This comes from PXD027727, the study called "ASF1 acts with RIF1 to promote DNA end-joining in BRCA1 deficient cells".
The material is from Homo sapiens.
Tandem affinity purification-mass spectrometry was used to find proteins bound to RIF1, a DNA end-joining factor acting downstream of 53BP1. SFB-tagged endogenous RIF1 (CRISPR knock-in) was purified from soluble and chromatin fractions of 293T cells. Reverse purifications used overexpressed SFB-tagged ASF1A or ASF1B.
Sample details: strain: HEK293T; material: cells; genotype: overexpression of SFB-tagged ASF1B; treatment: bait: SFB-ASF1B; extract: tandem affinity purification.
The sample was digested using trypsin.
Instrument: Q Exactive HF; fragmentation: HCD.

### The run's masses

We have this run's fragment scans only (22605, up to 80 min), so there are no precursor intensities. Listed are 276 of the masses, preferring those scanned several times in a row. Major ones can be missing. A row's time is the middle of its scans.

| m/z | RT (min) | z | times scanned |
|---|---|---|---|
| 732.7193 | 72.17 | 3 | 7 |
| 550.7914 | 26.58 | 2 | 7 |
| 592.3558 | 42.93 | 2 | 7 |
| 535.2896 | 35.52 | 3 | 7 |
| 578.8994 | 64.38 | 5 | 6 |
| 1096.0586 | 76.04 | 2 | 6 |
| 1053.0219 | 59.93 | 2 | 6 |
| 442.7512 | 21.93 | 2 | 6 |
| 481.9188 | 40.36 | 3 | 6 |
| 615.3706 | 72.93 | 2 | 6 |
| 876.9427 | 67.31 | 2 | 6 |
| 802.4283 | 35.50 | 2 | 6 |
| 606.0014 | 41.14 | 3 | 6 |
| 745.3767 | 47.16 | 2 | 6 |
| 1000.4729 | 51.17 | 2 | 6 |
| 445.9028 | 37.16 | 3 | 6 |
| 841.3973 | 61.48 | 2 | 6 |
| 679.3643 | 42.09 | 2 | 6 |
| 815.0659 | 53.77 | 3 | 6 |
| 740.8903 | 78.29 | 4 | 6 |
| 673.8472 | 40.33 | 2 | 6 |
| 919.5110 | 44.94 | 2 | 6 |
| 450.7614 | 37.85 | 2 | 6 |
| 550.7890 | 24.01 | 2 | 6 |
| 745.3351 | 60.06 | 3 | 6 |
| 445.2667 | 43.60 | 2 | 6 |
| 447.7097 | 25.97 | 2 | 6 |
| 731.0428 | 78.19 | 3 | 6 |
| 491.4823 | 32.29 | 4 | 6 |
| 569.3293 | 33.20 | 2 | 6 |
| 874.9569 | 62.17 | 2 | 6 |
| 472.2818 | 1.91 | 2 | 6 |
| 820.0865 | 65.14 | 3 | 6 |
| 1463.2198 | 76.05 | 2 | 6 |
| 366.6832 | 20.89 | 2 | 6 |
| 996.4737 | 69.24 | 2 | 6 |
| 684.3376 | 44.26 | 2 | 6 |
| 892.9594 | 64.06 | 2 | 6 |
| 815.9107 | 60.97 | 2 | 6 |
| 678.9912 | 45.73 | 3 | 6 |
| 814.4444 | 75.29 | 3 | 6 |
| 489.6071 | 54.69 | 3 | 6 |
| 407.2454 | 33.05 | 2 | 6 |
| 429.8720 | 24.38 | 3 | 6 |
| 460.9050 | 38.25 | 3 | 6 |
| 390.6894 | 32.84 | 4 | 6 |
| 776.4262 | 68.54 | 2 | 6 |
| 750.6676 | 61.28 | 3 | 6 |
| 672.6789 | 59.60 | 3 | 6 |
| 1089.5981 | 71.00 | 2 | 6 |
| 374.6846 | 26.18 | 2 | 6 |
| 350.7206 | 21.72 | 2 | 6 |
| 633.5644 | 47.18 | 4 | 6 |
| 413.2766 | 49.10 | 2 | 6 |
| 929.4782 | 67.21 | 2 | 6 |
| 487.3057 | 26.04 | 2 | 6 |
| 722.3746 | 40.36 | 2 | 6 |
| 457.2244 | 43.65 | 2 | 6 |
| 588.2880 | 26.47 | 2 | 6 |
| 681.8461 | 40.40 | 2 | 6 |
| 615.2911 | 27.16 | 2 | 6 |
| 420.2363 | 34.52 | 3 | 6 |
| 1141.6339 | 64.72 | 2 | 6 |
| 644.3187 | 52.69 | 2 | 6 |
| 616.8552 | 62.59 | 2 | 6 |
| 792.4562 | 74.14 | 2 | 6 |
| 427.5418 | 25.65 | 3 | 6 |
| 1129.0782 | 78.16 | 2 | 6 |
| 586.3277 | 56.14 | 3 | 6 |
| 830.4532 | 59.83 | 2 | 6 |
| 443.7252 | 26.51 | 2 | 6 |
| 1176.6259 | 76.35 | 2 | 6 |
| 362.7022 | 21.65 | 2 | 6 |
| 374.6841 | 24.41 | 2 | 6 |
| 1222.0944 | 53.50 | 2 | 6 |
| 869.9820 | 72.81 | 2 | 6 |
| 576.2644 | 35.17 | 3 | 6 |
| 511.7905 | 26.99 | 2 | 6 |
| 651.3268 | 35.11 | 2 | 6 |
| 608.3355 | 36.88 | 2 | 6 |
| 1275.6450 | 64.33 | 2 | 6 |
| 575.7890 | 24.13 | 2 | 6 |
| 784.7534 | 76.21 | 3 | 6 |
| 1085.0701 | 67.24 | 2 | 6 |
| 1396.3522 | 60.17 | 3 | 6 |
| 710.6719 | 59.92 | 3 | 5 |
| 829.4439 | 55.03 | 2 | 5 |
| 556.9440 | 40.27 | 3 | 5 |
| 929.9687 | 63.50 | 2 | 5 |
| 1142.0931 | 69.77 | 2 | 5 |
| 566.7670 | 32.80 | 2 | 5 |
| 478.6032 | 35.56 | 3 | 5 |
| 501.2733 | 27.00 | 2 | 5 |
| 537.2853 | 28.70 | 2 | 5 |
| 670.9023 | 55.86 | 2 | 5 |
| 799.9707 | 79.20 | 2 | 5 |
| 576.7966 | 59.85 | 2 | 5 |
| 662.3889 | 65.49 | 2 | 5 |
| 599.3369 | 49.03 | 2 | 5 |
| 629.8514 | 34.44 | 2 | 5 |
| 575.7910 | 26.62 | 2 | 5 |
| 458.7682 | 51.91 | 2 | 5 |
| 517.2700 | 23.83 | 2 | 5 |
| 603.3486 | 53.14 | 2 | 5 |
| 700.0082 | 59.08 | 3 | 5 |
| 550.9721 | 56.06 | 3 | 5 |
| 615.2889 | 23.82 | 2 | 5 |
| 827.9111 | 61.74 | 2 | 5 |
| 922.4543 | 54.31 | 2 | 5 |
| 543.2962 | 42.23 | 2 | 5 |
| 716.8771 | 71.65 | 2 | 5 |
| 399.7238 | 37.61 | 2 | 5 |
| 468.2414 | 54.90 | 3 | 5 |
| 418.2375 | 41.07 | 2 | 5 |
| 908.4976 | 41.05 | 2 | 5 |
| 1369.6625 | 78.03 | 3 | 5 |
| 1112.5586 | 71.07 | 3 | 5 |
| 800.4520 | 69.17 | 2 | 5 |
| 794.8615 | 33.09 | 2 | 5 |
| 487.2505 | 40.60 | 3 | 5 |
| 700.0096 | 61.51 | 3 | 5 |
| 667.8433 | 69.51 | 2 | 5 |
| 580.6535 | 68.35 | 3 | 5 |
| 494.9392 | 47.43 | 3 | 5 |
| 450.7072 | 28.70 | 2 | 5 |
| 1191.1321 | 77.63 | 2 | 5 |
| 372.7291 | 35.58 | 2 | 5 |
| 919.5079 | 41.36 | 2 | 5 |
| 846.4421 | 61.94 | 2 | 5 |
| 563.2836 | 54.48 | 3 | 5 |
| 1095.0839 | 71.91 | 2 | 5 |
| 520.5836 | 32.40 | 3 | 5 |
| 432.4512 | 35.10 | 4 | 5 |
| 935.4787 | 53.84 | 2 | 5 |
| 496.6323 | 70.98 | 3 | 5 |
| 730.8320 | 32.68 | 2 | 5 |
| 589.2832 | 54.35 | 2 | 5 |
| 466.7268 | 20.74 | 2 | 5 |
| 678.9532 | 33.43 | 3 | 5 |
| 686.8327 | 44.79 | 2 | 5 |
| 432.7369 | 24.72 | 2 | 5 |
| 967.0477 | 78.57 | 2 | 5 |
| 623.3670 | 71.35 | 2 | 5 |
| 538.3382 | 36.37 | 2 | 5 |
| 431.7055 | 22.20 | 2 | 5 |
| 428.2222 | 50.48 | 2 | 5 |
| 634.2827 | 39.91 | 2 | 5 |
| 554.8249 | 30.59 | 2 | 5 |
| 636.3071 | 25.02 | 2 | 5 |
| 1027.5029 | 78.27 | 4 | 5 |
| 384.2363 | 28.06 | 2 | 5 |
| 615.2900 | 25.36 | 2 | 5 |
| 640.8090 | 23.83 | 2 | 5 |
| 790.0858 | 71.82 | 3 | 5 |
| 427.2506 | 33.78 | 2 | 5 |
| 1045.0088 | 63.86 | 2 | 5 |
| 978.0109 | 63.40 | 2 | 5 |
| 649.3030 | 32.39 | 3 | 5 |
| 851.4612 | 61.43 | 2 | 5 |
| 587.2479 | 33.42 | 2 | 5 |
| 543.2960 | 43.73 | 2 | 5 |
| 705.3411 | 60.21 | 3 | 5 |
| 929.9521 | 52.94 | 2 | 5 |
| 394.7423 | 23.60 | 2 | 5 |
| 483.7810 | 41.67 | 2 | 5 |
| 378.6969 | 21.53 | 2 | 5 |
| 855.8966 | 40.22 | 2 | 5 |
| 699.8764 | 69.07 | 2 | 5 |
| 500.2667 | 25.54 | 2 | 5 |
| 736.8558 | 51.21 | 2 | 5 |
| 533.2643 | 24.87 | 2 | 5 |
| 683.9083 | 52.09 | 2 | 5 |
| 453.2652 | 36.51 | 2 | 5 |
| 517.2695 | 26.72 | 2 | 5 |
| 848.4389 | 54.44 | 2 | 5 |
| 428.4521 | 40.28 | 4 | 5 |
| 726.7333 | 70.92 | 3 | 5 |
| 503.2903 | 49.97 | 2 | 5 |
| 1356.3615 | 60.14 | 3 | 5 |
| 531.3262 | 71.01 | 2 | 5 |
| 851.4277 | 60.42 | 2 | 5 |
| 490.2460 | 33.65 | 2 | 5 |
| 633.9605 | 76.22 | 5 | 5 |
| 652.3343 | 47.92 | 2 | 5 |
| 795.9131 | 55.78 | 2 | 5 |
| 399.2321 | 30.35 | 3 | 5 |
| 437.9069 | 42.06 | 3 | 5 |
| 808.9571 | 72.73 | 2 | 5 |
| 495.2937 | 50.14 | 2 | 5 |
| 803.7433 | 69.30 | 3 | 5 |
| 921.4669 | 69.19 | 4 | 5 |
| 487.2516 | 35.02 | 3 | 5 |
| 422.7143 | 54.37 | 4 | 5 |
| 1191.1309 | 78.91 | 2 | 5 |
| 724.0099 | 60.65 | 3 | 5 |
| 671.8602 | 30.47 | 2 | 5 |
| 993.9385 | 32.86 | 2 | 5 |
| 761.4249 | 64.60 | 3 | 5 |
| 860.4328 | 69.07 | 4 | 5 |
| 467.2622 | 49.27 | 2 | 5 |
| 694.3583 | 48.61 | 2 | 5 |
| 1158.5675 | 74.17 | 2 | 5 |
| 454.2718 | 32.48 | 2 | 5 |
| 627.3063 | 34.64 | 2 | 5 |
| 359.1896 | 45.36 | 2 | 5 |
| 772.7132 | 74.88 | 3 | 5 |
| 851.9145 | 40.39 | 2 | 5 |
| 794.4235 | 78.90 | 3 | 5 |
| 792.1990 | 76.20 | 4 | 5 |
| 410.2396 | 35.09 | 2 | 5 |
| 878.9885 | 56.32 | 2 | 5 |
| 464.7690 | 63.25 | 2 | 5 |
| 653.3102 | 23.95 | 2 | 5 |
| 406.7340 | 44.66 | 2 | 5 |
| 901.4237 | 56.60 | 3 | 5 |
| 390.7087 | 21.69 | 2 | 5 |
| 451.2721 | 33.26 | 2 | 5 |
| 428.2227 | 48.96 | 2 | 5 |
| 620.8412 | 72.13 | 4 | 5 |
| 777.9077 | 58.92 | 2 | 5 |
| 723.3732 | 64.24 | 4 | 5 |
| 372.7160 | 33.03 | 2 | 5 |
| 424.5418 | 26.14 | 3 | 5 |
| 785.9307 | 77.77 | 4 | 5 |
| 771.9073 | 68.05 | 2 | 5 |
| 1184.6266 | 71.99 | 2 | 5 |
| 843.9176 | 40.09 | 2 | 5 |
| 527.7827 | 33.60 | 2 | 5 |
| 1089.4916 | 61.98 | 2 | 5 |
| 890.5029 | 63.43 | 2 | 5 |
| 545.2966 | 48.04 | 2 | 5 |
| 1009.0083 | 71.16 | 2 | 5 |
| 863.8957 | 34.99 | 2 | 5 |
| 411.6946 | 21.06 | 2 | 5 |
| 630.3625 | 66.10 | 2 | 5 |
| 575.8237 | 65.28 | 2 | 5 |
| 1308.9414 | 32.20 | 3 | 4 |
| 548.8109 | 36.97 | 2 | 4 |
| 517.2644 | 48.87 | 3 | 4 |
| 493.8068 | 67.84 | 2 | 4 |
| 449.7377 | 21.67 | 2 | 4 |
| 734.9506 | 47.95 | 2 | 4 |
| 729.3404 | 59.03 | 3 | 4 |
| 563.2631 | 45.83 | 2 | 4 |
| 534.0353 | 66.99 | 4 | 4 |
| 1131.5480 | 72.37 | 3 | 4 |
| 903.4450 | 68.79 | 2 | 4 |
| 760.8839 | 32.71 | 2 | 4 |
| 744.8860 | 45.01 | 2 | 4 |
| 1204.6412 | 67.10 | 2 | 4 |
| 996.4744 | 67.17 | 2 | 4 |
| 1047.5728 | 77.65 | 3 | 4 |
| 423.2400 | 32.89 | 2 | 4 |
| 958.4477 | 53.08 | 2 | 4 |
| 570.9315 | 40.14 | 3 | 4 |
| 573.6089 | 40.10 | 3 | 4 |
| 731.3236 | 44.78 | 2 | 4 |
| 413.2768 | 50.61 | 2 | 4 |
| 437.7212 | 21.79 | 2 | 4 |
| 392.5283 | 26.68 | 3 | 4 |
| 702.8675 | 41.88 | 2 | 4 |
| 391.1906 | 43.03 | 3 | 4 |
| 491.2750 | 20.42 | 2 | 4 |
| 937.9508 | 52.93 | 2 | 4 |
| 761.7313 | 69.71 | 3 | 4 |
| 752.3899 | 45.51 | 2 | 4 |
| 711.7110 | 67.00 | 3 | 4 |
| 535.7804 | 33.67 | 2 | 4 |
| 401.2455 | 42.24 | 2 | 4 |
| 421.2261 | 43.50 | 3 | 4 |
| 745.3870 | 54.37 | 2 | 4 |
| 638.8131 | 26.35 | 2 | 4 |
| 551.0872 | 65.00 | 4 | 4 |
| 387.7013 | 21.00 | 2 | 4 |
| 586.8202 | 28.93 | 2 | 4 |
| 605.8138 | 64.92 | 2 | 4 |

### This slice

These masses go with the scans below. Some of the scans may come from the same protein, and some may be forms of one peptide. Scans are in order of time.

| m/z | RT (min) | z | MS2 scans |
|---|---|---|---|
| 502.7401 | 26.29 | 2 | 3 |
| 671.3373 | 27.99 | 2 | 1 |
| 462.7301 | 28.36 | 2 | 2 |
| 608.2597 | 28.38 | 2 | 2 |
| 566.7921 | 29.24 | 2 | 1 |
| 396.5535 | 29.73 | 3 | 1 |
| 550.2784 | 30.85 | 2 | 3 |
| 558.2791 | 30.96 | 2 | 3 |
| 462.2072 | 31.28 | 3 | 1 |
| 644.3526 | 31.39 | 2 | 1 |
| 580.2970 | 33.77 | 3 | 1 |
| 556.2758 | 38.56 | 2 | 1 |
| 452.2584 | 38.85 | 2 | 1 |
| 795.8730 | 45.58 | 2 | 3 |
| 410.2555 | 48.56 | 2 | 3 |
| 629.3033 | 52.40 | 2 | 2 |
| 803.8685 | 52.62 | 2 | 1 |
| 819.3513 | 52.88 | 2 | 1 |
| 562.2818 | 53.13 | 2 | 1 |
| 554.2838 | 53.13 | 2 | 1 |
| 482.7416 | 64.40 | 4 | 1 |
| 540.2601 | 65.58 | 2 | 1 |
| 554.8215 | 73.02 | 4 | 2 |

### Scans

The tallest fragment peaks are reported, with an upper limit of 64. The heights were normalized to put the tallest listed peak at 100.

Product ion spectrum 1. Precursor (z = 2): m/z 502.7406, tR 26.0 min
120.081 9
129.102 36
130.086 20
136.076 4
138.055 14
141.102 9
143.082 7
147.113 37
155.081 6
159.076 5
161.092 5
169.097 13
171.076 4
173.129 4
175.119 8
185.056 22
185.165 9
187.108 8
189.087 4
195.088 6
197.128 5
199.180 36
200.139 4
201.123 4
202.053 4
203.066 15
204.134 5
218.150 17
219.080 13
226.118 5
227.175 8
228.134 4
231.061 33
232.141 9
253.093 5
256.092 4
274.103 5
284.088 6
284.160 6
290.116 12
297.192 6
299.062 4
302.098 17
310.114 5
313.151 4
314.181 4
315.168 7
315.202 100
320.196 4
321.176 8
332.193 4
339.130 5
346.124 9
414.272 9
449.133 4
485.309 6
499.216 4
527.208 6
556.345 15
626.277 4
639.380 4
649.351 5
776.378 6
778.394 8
Putative IDs:
1) DDAM[Oxidation]AAVPAK (0.99)
Protein: Protein diaphanous homolog 1 (DIAPH1, O60610)
Ion assignments: 129.102 = y1-H2O | 130.086 = y1-NH3 | 141.102 = internal PA-CO | 143.082 = internal AA | 147.113 = y1 | 169.097 = internal PA | 197.128 = internal VP | 200.139 = y2-H2O | 201.123 = y2-NH3 | 203.066 = a2 | 218.150 = y2 | 219.080 = internal AM[Oxidation] | 231.061 = b2 | 274.103 = a3 | 284.088 = b3-H2O | 290.116 = internal AM[Oxidation]A | 297.192 = y3-H2O | 302.098 = b3 | 315.202 = y3 | 414.272 = y4 | 449.133 = b4 | 485.309 = y5 | 527.208 = b6-CH4SO | 556.345 = y6 | 626.277 = b7-CH4SO | 639.380 = y7-CH4SO

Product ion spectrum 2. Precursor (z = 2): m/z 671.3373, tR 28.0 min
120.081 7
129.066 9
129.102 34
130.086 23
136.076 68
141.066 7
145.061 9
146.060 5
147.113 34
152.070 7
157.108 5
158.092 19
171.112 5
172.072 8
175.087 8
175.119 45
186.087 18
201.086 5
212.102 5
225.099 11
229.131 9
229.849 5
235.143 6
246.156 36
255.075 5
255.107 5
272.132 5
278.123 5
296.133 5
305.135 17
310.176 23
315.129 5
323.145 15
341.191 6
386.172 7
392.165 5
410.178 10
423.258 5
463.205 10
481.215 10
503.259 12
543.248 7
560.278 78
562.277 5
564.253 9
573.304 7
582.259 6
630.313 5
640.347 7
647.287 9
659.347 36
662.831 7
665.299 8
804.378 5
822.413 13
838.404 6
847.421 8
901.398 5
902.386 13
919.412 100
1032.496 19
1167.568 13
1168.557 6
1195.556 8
Putative IDs:
1) RDSLTGSSDLYK (0.99)
Protein: Pumilio homolog 1 (PUM1, Q14671)
Ion assignments: 129.102 = y1-H2O | 130.086 = y1-NH3 | 136.076 = Y immonium | 147.113 = y1 | 255.107 = b2-NH3 | 272.132 = b2 | 310.176 = y2 | 423.258 = y3 | 573.304 = b5 | 630.313 = b6 | 662.831 = prec-NH3^2 | 804.378 = b8 | 901.398 = b9-H2O | 902.386 = b9-NH3 | 919.412 = b9 | 1032.496 = b10 | 1167.568 = y11-H2O | 1195.556 = b11

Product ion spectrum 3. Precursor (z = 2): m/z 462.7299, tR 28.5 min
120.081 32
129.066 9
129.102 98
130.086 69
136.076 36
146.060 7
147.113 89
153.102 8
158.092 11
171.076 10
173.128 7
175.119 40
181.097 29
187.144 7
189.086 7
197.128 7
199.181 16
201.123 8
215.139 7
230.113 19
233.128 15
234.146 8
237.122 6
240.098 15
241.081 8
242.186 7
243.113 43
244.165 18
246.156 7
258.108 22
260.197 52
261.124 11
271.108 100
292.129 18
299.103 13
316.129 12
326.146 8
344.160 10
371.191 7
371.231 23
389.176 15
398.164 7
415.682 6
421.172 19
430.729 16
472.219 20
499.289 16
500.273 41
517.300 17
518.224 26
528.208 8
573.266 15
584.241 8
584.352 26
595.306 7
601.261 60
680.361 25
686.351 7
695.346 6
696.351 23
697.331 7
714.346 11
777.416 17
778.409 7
Putative IDs:
1) M[Oxidation]PYQEIK (0.99)
Protein: Protein diaphanous homolog 1 (DIAPH1, O60610)
Ion assignments: 129.102 = y1-H2O | 130.086 = y1-NH3 | 136.076 = Y immonium | 147.113 = y1 | 181.097 = b2-CH4SO | 242.186 = y2-H2O | 260.197 = y2 | 344.160 = b3-CH4SO | 371.191 = internal QEI | 371.231 = y3-H2O | 421.172 = internal YQE | 430.729 = prec-CH4SO^2 | 472.219 = b4-CH4SO | 499.289 = y4-H2O | 500.273 = y4-NH3 | 517.300 = y4 | 518.224 = internal PYQE | 601.261 = b5-CH4SO | 680.361 = y5 | 714.346 = b6-CH4SO | 777.416 = y6

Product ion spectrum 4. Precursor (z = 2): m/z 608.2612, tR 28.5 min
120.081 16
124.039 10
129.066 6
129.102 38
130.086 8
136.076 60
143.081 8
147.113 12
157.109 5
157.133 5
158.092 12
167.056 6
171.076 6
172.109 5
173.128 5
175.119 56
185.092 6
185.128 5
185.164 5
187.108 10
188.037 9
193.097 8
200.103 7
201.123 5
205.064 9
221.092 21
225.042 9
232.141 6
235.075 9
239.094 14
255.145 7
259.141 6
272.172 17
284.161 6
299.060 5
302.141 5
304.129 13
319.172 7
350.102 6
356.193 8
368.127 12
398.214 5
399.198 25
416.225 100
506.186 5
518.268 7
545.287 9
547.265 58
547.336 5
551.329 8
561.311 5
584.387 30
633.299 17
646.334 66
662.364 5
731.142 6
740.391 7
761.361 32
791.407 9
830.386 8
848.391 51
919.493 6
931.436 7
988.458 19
Putative IDs:
1) YGM[Oxidation]SDVMPSGR (0.99)
Protein: Pumilio homolog 1 (PUM1, Q14671)
Ion assignments: 136.076 = Y immonium | 157.109 = y1-H2O | 158.092 = y1-NH3 | 175.119 = y1 | 185.092 = internal PS | 193.097 = a2 | 205.064 = internal GM[Oxidation] | 221.092 = b2 | 232.141 = y2 | 235.075 = internal M[Oxidation]S | 304.129 = b3-CH4SO | 319.172 = y3 | 350.102 = internal M[Oxidation]SD | 368.127 = b3 | 398.214 = y4-H2O | 399.198 = y4-NH3 | 416.225 = y4 | 506.186 = b5-CH4SO | 547.265 = y5 | 646.334 = y6 | 761.361 = y7 | 830.386 = y8-H2O | 848.391 = y8 | 931.436 = y9-CH4SO

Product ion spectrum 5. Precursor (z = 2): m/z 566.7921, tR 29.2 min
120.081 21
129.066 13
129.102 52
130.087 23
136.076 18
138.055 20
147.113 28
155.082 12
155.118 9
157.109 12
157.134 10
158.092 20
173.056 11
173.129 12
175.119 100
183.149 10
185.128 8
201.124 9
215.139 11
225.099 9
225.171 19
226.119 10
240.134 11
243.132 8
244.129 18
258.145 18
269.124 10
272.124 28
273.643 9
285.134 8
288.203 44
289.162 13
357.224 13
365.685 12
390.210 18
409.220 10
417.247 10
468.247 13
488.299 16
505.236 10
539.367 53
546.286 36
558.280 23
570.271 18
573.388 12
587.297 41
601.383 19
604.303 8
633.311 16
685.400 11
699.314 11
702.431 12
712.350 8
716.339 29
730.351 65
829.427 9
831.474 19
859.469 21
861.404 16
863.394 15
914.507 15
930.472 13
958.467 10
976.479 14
Putative IDs:
1) RLMADELER (0.99)
Protein: Protein diaphanous homolog 1 (DIAPH1, O60610)
Ion assignments: 157.109 = y1-H2O | 158.092 = y1-NH3 | 175.119 = y1 | 417.247 = y3 | 546.286 = y4 | 558.280 = prec-NH3^2 | 570.271 = b5-NH3 | 587.297 = b5 | 699.314 = b6-NH3 | 716.339 = b6 | 829.427 = b7 | 863.394 = y7 | 930.472 = a8 | 958.467 = b8 | 976.479 = y8

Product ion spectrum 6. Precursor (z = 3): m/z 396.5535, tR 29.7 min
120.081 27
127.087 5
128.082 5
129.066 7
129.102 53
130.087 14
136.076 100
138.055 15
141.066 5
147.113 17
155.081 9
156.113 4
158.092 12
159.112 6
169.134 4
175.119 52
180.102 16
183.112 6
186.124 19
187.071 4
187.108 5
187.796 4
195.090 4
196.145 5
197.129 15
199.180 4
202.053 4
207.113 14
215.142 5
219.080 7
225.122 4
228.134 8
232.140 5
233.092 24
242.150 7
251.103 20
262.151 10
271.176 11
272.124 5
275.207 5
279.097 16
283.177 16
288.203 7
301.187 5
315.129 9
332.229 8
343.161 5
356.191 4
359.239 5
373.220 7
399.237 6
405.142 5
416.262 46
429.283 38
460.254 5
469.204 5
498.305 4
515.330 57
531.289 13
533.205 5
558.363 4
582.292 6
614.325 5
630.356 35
Putative IDs:
1) AM[Oxidation]GEQLLPGKK (0.90)
Protein: Pumilio homolog 1 (PUM1, Q14671)
Ion assignments: 129.102 = y1-H2O | 130.087 = y1-NH3 | 147.113 = y1 | 155.081 = b2-CH4SO | 215.142 = y4^2 | 219.080 = b2 | 275.207 = y2 | 332.229 = y3 | 405.142 = b4 | 429.283 = y4 | 469.204 = b5-CH4SO | 533.205 = b5 | 582.292 = b6-CH4SO

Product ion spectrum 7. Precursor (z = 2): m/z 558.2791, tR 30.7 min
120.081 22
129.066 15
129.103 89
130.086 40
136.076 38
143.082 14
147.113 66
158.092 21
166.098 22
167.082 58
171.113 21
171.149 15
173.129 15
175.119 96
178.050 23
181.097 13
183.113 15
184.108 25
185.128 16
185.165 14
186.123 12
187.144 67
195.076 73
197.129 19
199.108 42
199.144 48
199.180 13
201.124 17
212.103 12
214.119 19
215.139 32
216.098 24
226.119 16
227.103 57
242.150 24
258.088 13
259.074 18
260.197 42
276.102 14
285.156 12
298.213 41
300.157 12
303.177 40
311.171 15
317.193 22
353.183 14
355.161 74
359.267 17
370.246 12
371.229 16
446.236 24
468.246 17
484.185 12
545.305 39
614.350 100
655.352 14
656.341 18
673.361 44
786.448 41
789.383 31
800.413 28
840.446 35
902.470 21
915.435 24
Putative IDs:
1) QM[Oxidation]PEPEQLK (0.99)
Protein: Protein diaphanous homolog 1 (DIAPH1, O60610)
Ion assignments: 129.103 = y1-H2O | 130.086 = y1-NH3 | 147.113 = y1 | 212.103 = b2-CH4SO | 258.088 = b2-H2O | 259.074 = b2-NH3 | 260.197 = y2 | 276.102 = b2 | 370.246 = y3-H2O | 371.229 = y3-NH3 | 484.185 = b4-H2O | 614.350 = y5 | 840.446 = y7

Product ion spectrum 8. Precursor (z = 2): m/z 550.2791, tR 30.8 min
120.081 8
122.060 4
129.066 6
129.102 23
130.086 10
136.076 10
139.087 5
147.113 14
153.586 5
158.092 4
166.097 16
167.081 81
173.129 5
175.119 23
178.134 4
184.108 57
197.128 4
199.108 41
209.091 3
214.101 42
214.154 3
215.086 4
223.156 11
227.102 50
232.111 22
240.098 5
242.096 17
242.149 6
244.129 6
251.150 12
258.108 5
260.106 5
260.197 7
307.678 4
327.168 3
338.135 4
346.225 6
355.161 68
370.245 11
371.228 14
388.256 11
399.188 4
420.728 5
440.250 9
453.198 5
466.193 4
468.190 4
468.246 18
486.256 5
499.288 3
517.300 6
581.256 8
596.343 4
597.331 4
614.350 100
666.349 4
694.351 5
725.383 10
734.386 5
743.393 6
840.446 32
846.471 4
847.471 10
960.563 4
Against scan 7, the neutral mass is about 16.00 Da lighter. Recurring here: that scan's y1, y2, y5 and y7. Shifted by that mass: scan 7's b2 to 260.106.
Putative IDs:
1) QMPEPEQLK (0.99)
Protein: Protein diaphanous homolog 1 (DIAPH1, O60610)
Ion assignments: 129.102 = y1-H2O | 130.086 = y1-NH3 | 147.113 = y1 | 232.111 = a2 | 242.096 = b2-H2O | 260.106 = b2 | 260.197 = y2 | 307.678 = y5^2 | 355.161 = internal PEQ | 370.245 = y3-H2O | 371.228 = y3-NH3 | 388.256 = y3 | 420.728 = y7^2 | 453.198 = internal PEPE | 468.190 = b4-H2O | 468.246 = internal PEQL | 499.288 = y4-H2O | 517.300 = y4 | 581.256 = internal PEPEQ | 596.343 = y5-H2O | 614.350 = y5 | 725.383 = y6-H2O | 743.393 = y6 | 840.446 = y7

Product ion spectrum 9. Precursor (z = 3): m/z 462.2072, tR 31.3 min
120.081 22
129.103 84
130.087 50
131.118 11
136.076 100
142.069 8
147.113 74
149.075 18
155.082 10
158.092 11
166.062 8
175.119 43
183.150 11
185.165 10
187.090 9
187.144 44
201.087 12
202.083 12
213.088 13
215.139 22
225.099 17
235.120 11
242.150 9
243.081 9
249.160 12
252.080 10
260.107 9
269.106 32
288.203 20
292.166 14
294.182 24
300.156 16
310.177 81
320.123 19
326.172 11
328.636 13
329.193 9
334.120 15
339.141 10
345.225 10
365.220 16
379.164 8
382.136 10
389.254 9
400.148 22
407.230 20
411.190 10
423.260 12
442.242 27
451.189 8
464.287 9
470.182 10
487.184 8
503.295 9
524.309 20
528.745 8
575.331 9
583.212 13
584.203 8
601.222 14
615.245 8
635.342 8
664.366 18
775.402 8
Putative IDs:
1) MMHSNMETLYK (0.98)
Protein: Protein diaphanous homolog 1 (DIAPH1, O60610)
Ion assignments: 129.103 = y1-H2O | 130.087 = y1-NH3 | 136.076 = Y immonium | 147.113 = y1 | 292.166 = y2-H2O | 310.177 = y2 | 339.141 = internal HSN | 382.136 = b3-H2O | 400.148 = b3 | 423.260 = y3 | 470.182 = internal MHSN | 487.184 = b4 | 524.309 = y4 | 583.212 = b5-H2O | 584.203 = b5-NH3 | 601.222 = b5 | 635.342 = y5-H2O

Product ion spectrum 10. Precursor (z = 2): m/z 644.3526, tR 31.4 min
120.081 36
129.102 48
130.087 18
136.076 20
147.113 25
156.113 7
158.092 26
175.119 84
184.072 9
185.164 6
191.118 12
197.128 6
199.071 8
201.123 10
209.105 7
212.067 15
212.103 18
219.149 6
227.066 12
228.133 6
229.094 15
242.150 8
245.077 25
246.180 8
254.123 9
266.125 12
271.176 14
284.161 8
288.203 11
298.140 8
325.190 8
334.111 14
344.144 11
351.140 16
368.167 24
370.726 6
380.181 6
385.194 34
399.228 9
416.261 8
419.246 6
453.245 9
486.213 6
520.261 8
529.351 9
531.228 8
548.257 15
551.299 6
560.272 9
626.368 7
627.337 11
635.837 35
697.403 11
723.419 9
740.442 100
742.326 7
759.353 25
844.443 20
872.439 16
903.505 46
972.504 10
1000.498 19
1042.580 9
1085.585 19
Putative IDs:
1) NNRYPNLQLR (0.99)
Protein: Pumilio homolog 1 (PUM1, Q14671)
Ion assignments: 136.076 = Y immonium | 158.092 = y1-NH3 | 175.119 = y1 | 212.067 = b2-NH3 | 212.103 = internal PN | 228.133 = internal NL | 229.094 = b2 | 242.150 = internal LQ | 271.176 = y2-NH3 | 288.203 = y2 | 325.190 = internal PNL | 368.167 = b3-NH3 | 370.726 = y6^2 | 380.181 = b6^2 | 385.194 = b3 | 416.261 = y3 | 453.245 = internal PNLQ | 520.261 = a4 | 529.351 = y4 | 531.228 = b4-NH3 | 548.257 = b4 | 626.368 = y5-NH3 | 635.837 = prec-NH3^2 | 723.419 = y6-NH3 | 740.442 = y6 | 742.326 = b6-NH3 | 759.353 = b6 | 844.443 = a7 | 872.439 = b7 | 903.505 = y7 | 972.504 = a8 | 1000.498 = b8 | 1042.580 = y8-NH3

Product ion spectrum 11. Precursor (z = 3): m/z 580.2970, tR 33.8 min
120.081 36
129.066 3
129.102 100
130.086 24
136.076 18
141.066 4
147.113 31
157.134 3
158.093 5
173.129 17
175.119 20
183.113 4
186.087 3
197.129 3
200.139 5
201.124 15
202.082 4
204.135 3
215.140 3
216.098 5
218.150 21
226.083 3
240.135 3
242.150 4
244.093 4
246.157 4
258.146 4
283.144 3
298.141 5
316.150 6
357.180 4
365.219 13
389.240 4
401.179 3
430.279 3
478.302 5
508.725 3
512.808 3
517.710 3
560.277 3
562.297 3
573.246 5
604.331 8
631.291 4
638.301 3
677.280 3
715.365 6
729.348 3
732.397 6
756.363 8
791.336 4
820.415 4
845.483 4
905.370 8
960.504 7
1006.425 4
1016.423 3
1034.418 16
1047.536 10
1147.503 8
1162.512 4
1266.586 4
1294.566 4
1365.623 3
Putative IDs:
1) VKEDRFENNELFAK (0.90)
Protein: Protein diaphanous homolog 1 (DIAPH1, O60610)
Ion assignments: 120.081 = F immonium | 129.102 = y1-H2O | 130.086 = y1-NH3 | 147.113 = y1 | 183.113 = y3^2 | 200.139 = y2-H2O | 201.124 = y2-NH3 | 218.150 = y2 | 357.180 = internal NEL | 365.219 = y3 | 401.179 = internal EDR | 478.302 = y4 | 631.291 = b10^2 | 756.363 = y12^2 | 820.415 = y13^2

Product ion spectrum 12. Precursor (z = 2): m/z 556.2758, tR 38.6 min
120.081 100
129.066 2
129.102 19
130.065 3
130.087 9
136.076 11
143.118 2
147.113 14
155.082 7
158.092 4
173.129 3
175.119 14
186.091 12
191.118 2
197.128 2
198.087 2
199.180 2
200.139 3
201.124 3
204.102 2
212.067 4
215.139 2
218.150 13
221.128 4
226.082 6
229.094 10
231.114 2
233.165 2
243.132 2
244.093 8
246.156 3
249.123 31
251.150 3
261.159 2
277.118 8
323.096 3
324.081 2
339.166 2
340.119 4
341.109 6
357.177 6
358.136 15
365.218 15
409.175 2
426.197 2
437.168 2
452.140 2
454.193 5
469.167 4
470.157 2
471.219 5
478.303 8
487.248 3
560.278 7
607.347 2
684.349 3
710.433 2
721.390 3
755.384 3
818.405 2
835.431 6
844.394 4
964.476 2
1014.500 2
Compared with scan 11, the neutral mass is about 627.33 Da lighter. Shared peaks include that scan's y1, y2, y3 and y4.
Putative IDs:
1) FENNELFAK (0.99)
Protein: Protein diaphanous homolog 1 (DIAPH1, O60610)
Ion assignments: 120.081 = F immonium | 129.102 = y1-H2O | 130.087 = y1-NH3 | 147.113 = y1 | 200.139 = y2-H2O | 201.124 = y2-NH3 | 215.139 = internal EL-CO | 218.150 = y2 | 226.082 = internal EN-H2O | 229.094 = internal NN | 233.165 = internal LF-CO | 243.132 = internal EL | 244.093 = internal EN | 249.123 = a2 | 261.159 = internal LF | 277.118 = b2 | 339.166 = internal NEL-H2O | 357.177 = internal NEL | 358.136 = internal ENN | 365.218 = y3 | 471.219 = internal NNEL | 478.303 = y4 | 607.347 = y5 | 721.390 = y6 | 818.405 = y7-NH3 | 835.431 = y7 | 964.476 = y8

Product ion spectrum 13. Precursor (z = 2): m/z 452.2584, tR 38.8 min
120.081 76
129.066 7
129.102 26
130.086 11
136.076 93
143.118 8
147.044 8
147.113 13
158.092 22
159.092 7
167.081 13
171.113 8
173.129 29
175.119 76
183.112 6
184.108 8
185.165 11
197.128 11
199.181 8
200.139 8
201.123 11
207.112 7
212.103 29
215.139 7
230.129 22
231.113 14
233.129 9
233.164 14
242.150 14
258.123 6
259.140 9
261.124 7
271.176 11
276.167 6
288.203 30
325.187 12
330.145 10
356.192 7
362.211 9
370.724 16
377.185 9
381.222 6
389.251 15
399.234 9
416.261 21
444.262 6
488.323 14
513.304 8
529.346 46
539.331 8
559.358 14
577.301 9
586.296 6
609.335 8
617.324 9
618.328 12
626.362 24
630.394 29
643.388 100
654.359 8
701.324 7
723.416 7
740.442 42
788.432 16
Compared with scan 10, the neutral mass is about 384.19 Da lighter. The peaks in common include that scan's y1, y2, y3, y4, y6 and y6^2.
Putative IDs:
1) YPNLQLR (0.99)
Protein: Pumilio homolog 1 (PUM1, Q14671)
Ion assignments: 136.076 = Y immonium | 158.092 = y1-NH3 | 175.119 = y1 | 184.108 = internal PN-CO | 212.103 = internal PN | 233.129 = a2 | 242.150 = internal LQ | 261.124 = b2 | 271.176 = y2-NH3 | 288.203 = y2 | 325.187 = internal PNL | 356.192 = internal NLQ | 362.211 = y6-NH3^2 | 370.724 = y6^2 | 399.234 = y3-NH3 | 416.261 = y3 | 529.346 = y4 | 626.362 = y5-NH3 | 643.388 = y5 | 723.416 = y6-NH3 | 740.442 = y6

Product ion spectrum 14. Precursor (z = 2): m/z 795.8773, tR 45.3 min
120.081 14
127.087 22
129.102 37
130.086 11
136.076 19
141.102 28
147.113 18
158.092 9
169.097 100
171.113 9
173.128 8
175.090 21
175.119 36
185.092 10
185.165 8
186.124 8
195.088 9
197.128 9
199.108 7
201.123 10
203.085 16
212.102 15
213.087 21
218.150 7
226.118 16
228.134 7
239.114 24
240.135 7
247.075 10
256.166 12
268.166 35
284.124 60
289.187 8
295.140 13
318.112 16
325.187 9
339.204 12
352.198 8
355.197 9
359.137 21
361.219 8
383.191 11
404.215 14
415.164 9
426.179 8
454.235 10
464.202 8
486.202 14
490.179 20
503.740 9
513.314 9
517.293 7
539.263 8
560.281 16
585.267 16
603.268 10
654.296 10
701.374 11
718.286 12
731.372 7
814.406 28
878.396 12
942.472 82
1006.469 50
Putative IDs:
1) AMDPAVPNM[Oxidation]MIDAAK (0.50)
2) AMDPAVPNMM[Oxidation]IDAAK (0.50)
Localization is not certain.
Protein: Protein diaphanous homolog 1 (DIAPH1, O60610)
Ion assignments under the best match: 129.102 = y1-H2O | 130.086 = y1-NH3 | 147.113 = y1 | 175.090 = a2 | 201.123 = y2-NH3 | 203.085 = b2 | 218.150 = y2 | 268.166 = internal PAV | 284.124 = internal DPA | 289.187 = y3 | 318.112 = b3 | 359.137 = internal PNM[Oxidation] | 383.191 = internal DPAV | 404.215 = y4 | 415.164 = b4 | 486.202 = b5 | 490.179 = internal PNM[Oxidation]M | 503.740 = y9^2 | 517.293 = y5 | 585.267 = b6 | 718.286 = internal PNM[Oxidation]MID | 731.372 = y7-CH4SO | 942.472 = y9-CH4SO | 1006.469 = y9

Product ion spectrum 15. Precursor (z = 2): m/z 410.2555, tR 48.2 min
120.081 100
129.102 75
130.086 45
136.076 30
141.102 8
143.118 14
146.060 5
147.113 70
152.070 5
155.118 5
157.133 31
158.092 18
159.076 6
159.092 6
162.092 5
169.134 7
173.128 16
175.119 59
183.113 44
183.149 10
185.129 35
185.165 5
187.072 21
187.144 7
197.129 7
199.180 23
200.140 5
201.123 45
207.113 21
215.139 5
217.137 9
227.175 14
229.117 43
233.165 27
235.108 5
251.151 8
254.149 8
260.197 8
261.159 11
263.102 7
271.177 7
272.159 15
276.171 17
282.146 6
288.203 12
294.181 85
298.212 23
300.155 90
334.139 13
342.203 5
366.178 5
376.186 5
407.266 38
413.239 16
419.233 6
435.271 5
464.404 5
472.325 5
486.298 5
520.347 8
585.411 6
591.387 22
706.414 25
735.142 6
Putative IDs:
1) LN[Deamidated]AILFK (0.99)
Protein: Protein diaphanous homolog 1 (DIAPH1, O60610)
Ion assignments: 120.081 = F immonium | 129.102 = y1-H2O | 130.086 = y1-NH3 | 147.113 = y1 | 157.133 = internal AI-CO | 159.076 = internal N[Deamidated]A-CO | 185.129 = internal AI | 187.072 = internal N[Deamidated]A | 199.180 = internal IL-CO | 201.123 = a2 | 227.175 = internal IL | 229.117 = b2 | 233.165 = internal LF-CO | 261.159 = internal LF | 272.159 = a3 | 276.171 = y2-H2O | 282.146 = b3-H2O | 294.181 = y2 | 298.212 = internal AIL | 300.155 = b3 | 407.266 = y3 | 413.239 = b4 | 520.347 = y4 | 591.387 = y5 | 706.414 = y6

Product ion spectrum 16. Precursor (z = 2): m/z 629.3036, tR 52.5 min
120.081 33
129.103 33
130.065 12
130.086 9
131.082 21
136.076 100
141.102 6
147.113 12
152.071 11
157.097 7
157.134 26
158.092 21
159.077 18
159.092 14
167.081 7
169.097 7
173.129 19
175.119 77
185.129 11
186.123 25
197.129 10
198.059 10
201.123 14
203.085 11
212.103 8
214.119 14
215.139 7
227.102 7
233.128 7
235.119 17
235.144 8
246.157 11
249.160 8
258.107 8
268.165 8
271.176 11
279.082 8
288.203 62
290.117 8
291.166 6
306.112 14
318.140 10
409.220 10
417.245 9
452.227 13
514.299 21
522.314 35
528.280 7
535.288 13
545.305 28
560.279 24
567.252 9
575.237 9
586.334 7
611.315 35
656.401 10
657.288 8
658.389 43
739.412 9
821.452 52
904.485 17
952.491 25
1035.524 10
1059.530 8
Putative IDs:
1) SAM[Oxidation]MYIQELR (0.98)
Protein: Protein diaphanous homolog 1 (DIAPH1, O60610)
Ion assignments: 131.082 = a2 | 136.076 = Y immonium | 158.092 = y1-NH3 | 159.077 = b2 | 175.119 = y1 | 258.107 = internal QE | 271.176 = y2-NH3 | 279.082 = internal M[Oxidation]M | 288.203 = y2 | 306.112 = b3 | 417.245 = y3 | 528.280 = y4-NH3 | 545.305 = y4 | 658.389 = y5 | 821.452 = y6 | 952.491 = y7 | 1035.524 = y8-CH4SO

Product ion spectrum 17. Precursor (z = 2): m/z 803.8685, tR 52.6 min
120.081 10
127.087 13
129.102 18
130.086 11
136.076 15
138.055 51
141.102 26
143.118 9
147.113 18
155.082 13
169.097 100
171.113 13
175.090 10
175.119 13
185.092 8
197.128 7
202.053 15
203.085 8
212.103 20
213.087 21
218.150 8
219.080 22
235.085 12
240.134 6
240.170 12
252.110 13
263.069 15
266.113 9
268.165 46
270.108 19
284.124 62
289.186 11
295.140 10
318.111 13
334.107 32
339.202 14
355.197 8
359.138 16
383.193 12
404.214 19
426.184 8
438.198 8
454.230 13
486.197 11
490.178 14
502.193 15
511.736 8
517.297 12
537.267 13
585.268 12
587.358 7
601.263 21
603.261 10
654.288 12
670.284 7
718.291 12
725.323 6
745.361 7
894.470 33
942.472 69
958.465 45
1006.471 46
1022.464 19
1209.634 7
Putative IDs:
1) AM[Oxidation]DPAVPNM[Oxidation]MIDAAK (0.50)
2) AM[Oxidation]DPAVPNMM[Oxidation]IDAAK (0.40)
3) AMDPAVPNM[Oxidation]M[Oxidation]IDAAK (0.10)
Localization is not certain.
Protein: Protein diaphanous homolog 1 (DIAPH1, O60610)
Ion assignments under the best match: 129.102 = y1-H2O | 130.086 = y1-NH3 | 147.113 = y1 | 155.082 = b2-CH4SO | 218.150 = y2 | 219.080 = b2 | 270.108 = b3-CH4SO | 289.186 = y3 | 334.107 = b3 | 404.214 = y4 | 438.198 = b5-CH4SO | 502.193 = b5 | 517.297 = y5 | 537.267 = b6-CH4SO | 601.263 = b6 | 942.472 = y9-CH4SO | 1006.471 = y9 | 1209.634 = y12-CH4SO

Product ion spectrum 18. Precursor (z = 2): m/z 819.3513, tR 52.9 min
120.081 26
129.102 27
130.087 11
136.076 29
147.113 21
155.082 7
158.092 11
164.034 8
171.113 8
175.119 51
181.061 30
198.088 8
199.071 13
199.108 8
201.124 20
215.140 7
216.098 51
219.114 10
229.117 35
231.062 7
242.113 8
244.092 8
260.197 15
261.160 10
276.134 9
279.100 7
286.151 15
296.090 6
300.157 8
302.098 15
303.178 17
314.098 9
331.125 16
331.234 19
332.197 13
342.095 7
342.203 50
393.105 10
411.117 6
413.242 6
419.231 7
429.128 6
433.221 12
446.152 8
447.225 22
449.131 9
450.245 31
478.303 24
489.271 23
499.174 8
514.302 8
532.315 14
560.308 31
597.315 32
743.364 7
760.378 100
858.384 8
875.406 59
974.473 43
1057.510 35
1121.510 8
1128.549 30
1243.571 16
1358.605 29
Putative IDs:
1) SQDDAM[Oxidation]VDYFFQR (0.99)
Protein: Pumilio homolog 1 (PUM1, Q14671)
Ion assignments: 120.081 = F immonium | 136.076 = Y immonium | 158.092 = y1-NH3 | 175.119 = y1 | 198.088 = b2-H2O | 199.071 = b2-NH3 | 216.098 = b2 | 231.062 = internal DD | 244.092 = internal QD | 276.134 = internal FQ | 279.100 = internal DY | 286.151 = y2-NH3 | 302.098 = internal DDA | 303.178 = y2 | 314.098 = b3-NH3 | 331.125 = b3 | 429.128 = b4-NH3 | 433.221 = y3-NH3 | 446.152 = b4 | 449.131 = internal DDAM[Oxidation] | 450.245 = y3 | 499.174 = b5-H2O | 597.315 = y4 | 760.378 = y5 | 858.384 = y6-NH3 | 875.406 = y6 | 974.473 = y7 | 1057.510 = y8-CH4SO | 1121.510 = y8 | 1128.549 = y9-CH4SO | 1243.571 = y10-CH4SO | 1358.605 = y11-CH4SO

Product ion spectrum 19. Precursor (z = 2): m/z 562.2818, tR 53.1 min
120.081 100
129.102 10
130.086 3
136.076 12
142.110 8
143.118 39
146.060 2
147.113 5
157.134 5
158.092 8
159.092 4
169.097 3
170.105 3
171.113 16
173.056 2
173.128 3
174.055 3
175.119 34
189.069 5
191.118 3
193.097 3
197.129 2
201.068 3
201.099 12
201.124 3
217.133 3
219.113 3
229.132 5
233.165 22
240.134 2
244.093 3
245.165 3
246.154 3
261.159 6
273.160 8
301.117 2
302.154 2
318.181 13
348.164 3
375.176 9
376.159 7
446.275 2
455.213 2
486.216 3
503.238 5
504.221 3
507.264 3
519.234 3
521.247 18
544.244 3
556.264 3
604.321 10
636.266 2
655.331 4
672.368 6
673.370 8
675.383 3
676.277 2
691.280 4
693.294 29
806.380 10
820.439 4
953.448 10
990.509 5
Putative IDs:
1) GIFLGDQW[Dioxidation]R (0.90)
Protein: Pumilio homolog 1 (PUM1, Q14671)
Ion assignments: 120.081 = F immonium | 143.118 = a2 | 158.092 = y1-NH3 | 159.092 = W immonium | 171.113 = b2 | 173.056 = internal GD | 175.119 = y1 | 233.165 = internal IF-CO | 244.093 = internal DQ | 261.159 = internal IF | 301.117 = internal GDQ | 318.181 = b3 | 375.176 = y2-H2O | 376.159 = y2-NH3 | 503.238 = y3-H2O | 504.221 = y3-NH3 | 521.247 = y3 | 693.294 = y5 | 806.380 = y6 | 953.448 = y7

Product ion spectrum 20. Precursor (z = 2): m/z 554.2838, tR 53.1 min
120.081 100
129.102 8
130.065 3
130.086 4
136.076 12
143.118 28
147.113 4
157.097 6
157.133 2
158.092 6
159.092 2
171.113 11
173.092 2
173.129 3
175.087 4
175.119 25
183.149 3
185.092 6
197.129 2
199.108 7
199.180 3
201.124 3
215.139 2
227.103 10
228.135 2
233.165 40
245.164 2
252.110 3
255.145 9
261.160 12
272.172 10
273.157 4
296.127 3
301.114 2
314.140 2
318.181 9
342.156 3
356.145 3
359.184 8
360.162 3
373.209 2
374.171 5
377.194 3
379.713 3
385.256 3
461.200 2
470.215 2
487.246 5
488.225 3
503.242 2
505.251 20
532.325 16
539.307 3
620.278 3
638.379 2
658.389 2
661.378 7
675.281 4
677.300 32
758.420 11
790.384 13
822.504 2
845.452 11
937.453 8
Relative to scan 19, the neutral mass is about 16.00 Da lighter. Shared peaks include scan 19's b2, b3 and y1. Moved by the same mass: that scan's y3 to 505.251, y5 to 677.300, y6 to 790.384, y7 to 937.453.
Putative IDs:
1) GIFLGDQW[Oxidation]R (0.90)
Protein: Pumilio homolog 1 (PUM1, Q14671)
Ion assignments: 120.081 = F immonium | 143.118 = a2 | 158.092 = y1-NH3 | 159.092 = W immonium | 171.113 = b2 | 175.119 = y1 | 233.165 = internal IF-CO | 261.160 = internal IF | 301.114 = internal GDQ | 318.181 = b3 | 359.184 = y2-H2O | 360.162 = y2-NH3 | 377.194 = y2 | 488.225 = y3-NH3 | 505.251 = y3 | 620.278 = y4 | 677.300 = y5 | 790.384 = y6 | 937.453 = y7

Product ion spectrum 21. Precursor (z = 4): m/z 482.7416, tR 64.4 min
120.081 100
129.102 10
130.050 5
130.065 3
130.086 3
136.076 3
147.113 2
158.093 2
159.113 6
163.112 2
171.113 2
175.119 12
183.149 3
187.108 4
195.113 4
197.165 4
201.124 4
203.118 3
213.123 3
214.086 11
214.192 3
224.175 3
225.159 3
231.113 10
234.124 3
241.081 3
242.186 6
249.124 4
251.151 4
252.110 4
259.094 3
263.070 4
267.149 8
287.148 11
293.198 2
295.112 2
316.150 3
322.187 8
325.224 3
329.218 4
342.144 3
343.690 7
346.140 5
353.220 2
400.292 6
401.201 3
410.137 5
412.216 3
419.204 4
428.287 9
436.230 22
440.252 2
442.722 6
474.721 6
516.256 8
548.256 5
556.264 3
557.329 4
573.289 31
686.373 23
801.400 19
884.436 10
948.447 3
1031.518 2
Putative IDs:
1) KLSVEEFFM[Oxidation]DLHNFR (0.99)
Protein: Protein diaphanous homolog 1 (DIAPH1, O60610)
Ion assignments: 120.081 = F immonium | 158.093 = y1-NH3 | 159.113 = internal SV-CO | 175.119 = y1 | 187.108 = internal SV | 201.124 = internal LS | 214.192 = a2 | 224.175 = b2-H2O | 225.159 = b2-NH3 | 241.081 = internal EE-H2O | 242.186 = b2 | 251.151 = internal LH | 252.110 = internal HN | 259.094 = internal EE | 263.070 = internal M[Oxidation]D | 287.148 = y4^2 | 295.112 = internal FM[Oxidation] | 316.150 = internal SVE | 322.187 = y2 | 329.218 = b3 | 343.690 = b6^2 | 400.292 = a4 | 401.201 = y6^2 | 410.137 = internal FM[Oxidation]D | 419.204 = y3-NH3 | 428.287 = b4 | 436.230 = y3 | 442.722 = y7-CH4SO^2 | 474.721 = y7^2 | 516.256 = y8-CH4SO^2 | 548.256 = y8^2 | 556.264 = y4-NH3 | 557.329 = b5 | 573.289 = y4 | 686.373 = b6 | 801.400 = y6 | 884.436 = y7-CH4SO

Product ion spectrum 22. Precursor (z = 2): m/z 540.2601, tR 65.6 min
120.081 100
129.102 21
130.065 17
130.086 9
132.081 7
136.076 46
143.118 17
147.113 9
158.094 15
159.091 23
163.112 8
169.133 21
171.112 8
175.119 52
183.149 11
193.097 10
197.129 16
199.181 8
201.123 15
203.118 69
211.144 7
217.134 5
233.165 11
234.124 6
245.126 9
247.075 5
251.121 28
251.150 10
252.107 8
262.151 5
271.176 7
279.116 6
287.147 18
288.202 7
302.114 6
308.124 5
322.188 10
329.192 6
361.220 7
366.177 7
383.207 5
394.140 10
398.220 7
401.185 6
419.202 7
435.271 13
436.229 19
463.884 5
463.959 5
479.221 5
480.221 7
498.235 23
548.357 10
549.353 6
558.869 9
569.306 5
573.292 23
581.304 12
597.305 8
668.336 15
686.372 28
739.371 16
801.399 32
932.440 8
Compared with scan 21, this peptide measures about 848.43 Da lighter. The peaks in common include that scan's y1, y2, y3, y4, y4^2 and y6.
Putative IDs:
1) FMDLHNFR (0.99)
Protein: Protein diaphanous homolog 1 (DIAPH1, O60610)
Ion assignments: 120.081 = F immonium | 158.094 = y1-NH3 | 175.119 = y1 | 251.121 = a2 | 279.116 = b2 | 287.147 = y4^2 | 322.188 = y2 | 366.177 = internal DLH | 394.140 = b3 | 419.202 = y3-NH3 | 436.229 = y3 | 480.221 = internal DLHN | 573.292 = y4 | 686.372 = y5 | 801.399 = y6 | 932.440 = y7

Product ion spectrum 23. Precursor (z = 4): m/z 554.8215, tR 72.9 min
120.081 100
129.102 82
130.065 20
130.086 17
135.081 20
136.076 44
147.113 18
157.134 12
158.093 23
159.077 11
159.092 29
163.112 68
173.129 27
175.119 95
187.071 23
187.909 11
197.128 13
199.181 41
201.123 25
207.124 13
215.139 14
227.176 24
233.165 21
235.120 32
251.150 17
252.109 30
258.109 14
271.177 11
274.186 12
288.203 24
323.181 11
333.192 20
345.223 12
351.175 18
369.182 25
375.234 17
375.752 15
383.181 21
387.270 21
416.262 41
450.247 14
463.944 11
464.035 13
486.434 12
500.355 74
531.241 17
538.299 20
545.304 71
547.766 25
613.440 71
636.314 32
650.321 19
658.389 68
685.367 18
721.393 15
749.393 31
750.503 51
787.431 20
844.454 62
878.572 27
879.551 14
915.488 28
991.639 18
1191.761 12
Putative IDs:
1) DSKAEPHFLSILQHLLLVR (0.99)
Protein: Protein diaphanous homolog 1 (DIAPH1, O60610)
Ion assignments: 120.081 = F immonium | 158.093 = y1-NH3 | 175.119 = y1 | 274.186 = y2 | 375.752 = y6^2 | 383.181 = b7^2 | 387.270 = y3 | 500.355 = y4 | 531.241 = b5 | 547.766 = b10-H2O^2 | 613.440 = y5 | 750.503 = y6 | 878.572 = y7 | 915.488 = b16^2 | 991.639 = y8 | 1191.761 = y10

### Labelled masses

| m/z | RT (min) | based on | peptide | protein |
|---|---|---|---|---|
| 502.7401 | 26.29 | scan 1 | DDAM[Oxidation]AAVPAK | DIAPH1 |
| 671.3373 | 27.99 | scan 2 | RDSLTGSSDLYK | PUM1 |
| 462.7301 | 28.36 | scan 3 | M[Oxidation]PYQEIK | DIAPH1 |
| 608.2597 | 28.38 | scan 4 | YGM[Oxidation]SDVMPSGR | PUM1 |
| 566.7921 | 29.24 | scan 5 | RLMADELER | DIAPH1 |
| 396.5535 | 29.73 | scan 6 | AM[Oxidation]GEQLLPGKK | PUM1 |
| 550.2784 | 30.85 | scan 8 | QMPEPEQLK | DIAPH1 |
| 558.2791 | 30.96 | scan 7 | QM[Oxidation]PEPEQLK | DIAPH1 |
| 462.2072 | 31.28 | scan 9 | MMHSNMETLYK | DIAPH1 |
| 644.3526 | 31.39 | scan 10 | NNRYPNLQLR | PUM1 |
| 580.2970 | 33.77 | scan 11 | VKEDRFENNELFAK | DIAPH1 |
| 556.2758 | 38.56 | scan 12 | FENNELFAK | DIAPH1 |
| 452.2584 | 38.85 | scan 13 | YPNLQLR | PUM1 |
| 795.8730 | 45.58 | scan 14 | AMDPAVPNM[Oxidation]MIDAAK (site uncertain) | DIAPH1 |
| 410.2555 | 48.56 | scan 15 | LN[Deamidated]AILFK | DIAPH1 |
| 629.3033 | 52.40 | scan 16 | SAM[Oxidation]MYIQELR | DIAPH1 |
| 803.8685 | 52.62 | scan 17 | AM[Oxidation]DPAVPNM[Oxidation]MIDAAK (site uncertain) | DIAPH1 |
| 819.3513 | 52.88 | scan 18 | SQDDAM[Oxidation]VDYFFQR | PUM1 |
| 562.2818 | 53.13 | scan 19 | GIFLGDQW[Dioxidation]R | PUM1 |
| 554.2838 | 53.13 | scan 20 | GIFLGDQW[Oxidation]R | PUM1 |
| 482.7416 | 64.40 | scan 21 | KLSVEEFFM[Oxidation]DLHNFR | DIAPH1 |
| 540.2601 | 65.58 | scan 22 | FMDLHNFR | DIAPH1 |
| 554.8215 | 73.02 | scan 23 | DSKAEPHFLSILQHLLLVR | DIAPH1 |

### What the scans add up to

- Scans 1, 3, 5, 7, 8, 9, 11, 12, 14, 15, 16, 17, 21, 22 and 23: 13 peptides of Protein diaphanous homolog 1 (DIAPH1, O60610). These scans cover residues 43-51, 144-153, 247-261, 403-421, 801-814, 869-875, 897-905, 937-943, 1106-1116, 1128-1142 and 1240-1249 of its 1272 residues.
- Scans 2, 4, 6, 10, 13, 18, 19 and 20: 7 peptides of Pumilio homolog 1 (PUM1, Q14671). These scans cover residues 75-87, 141-151, 165-173, 707-718, 819-829 and 838-847 of its 1186 residues.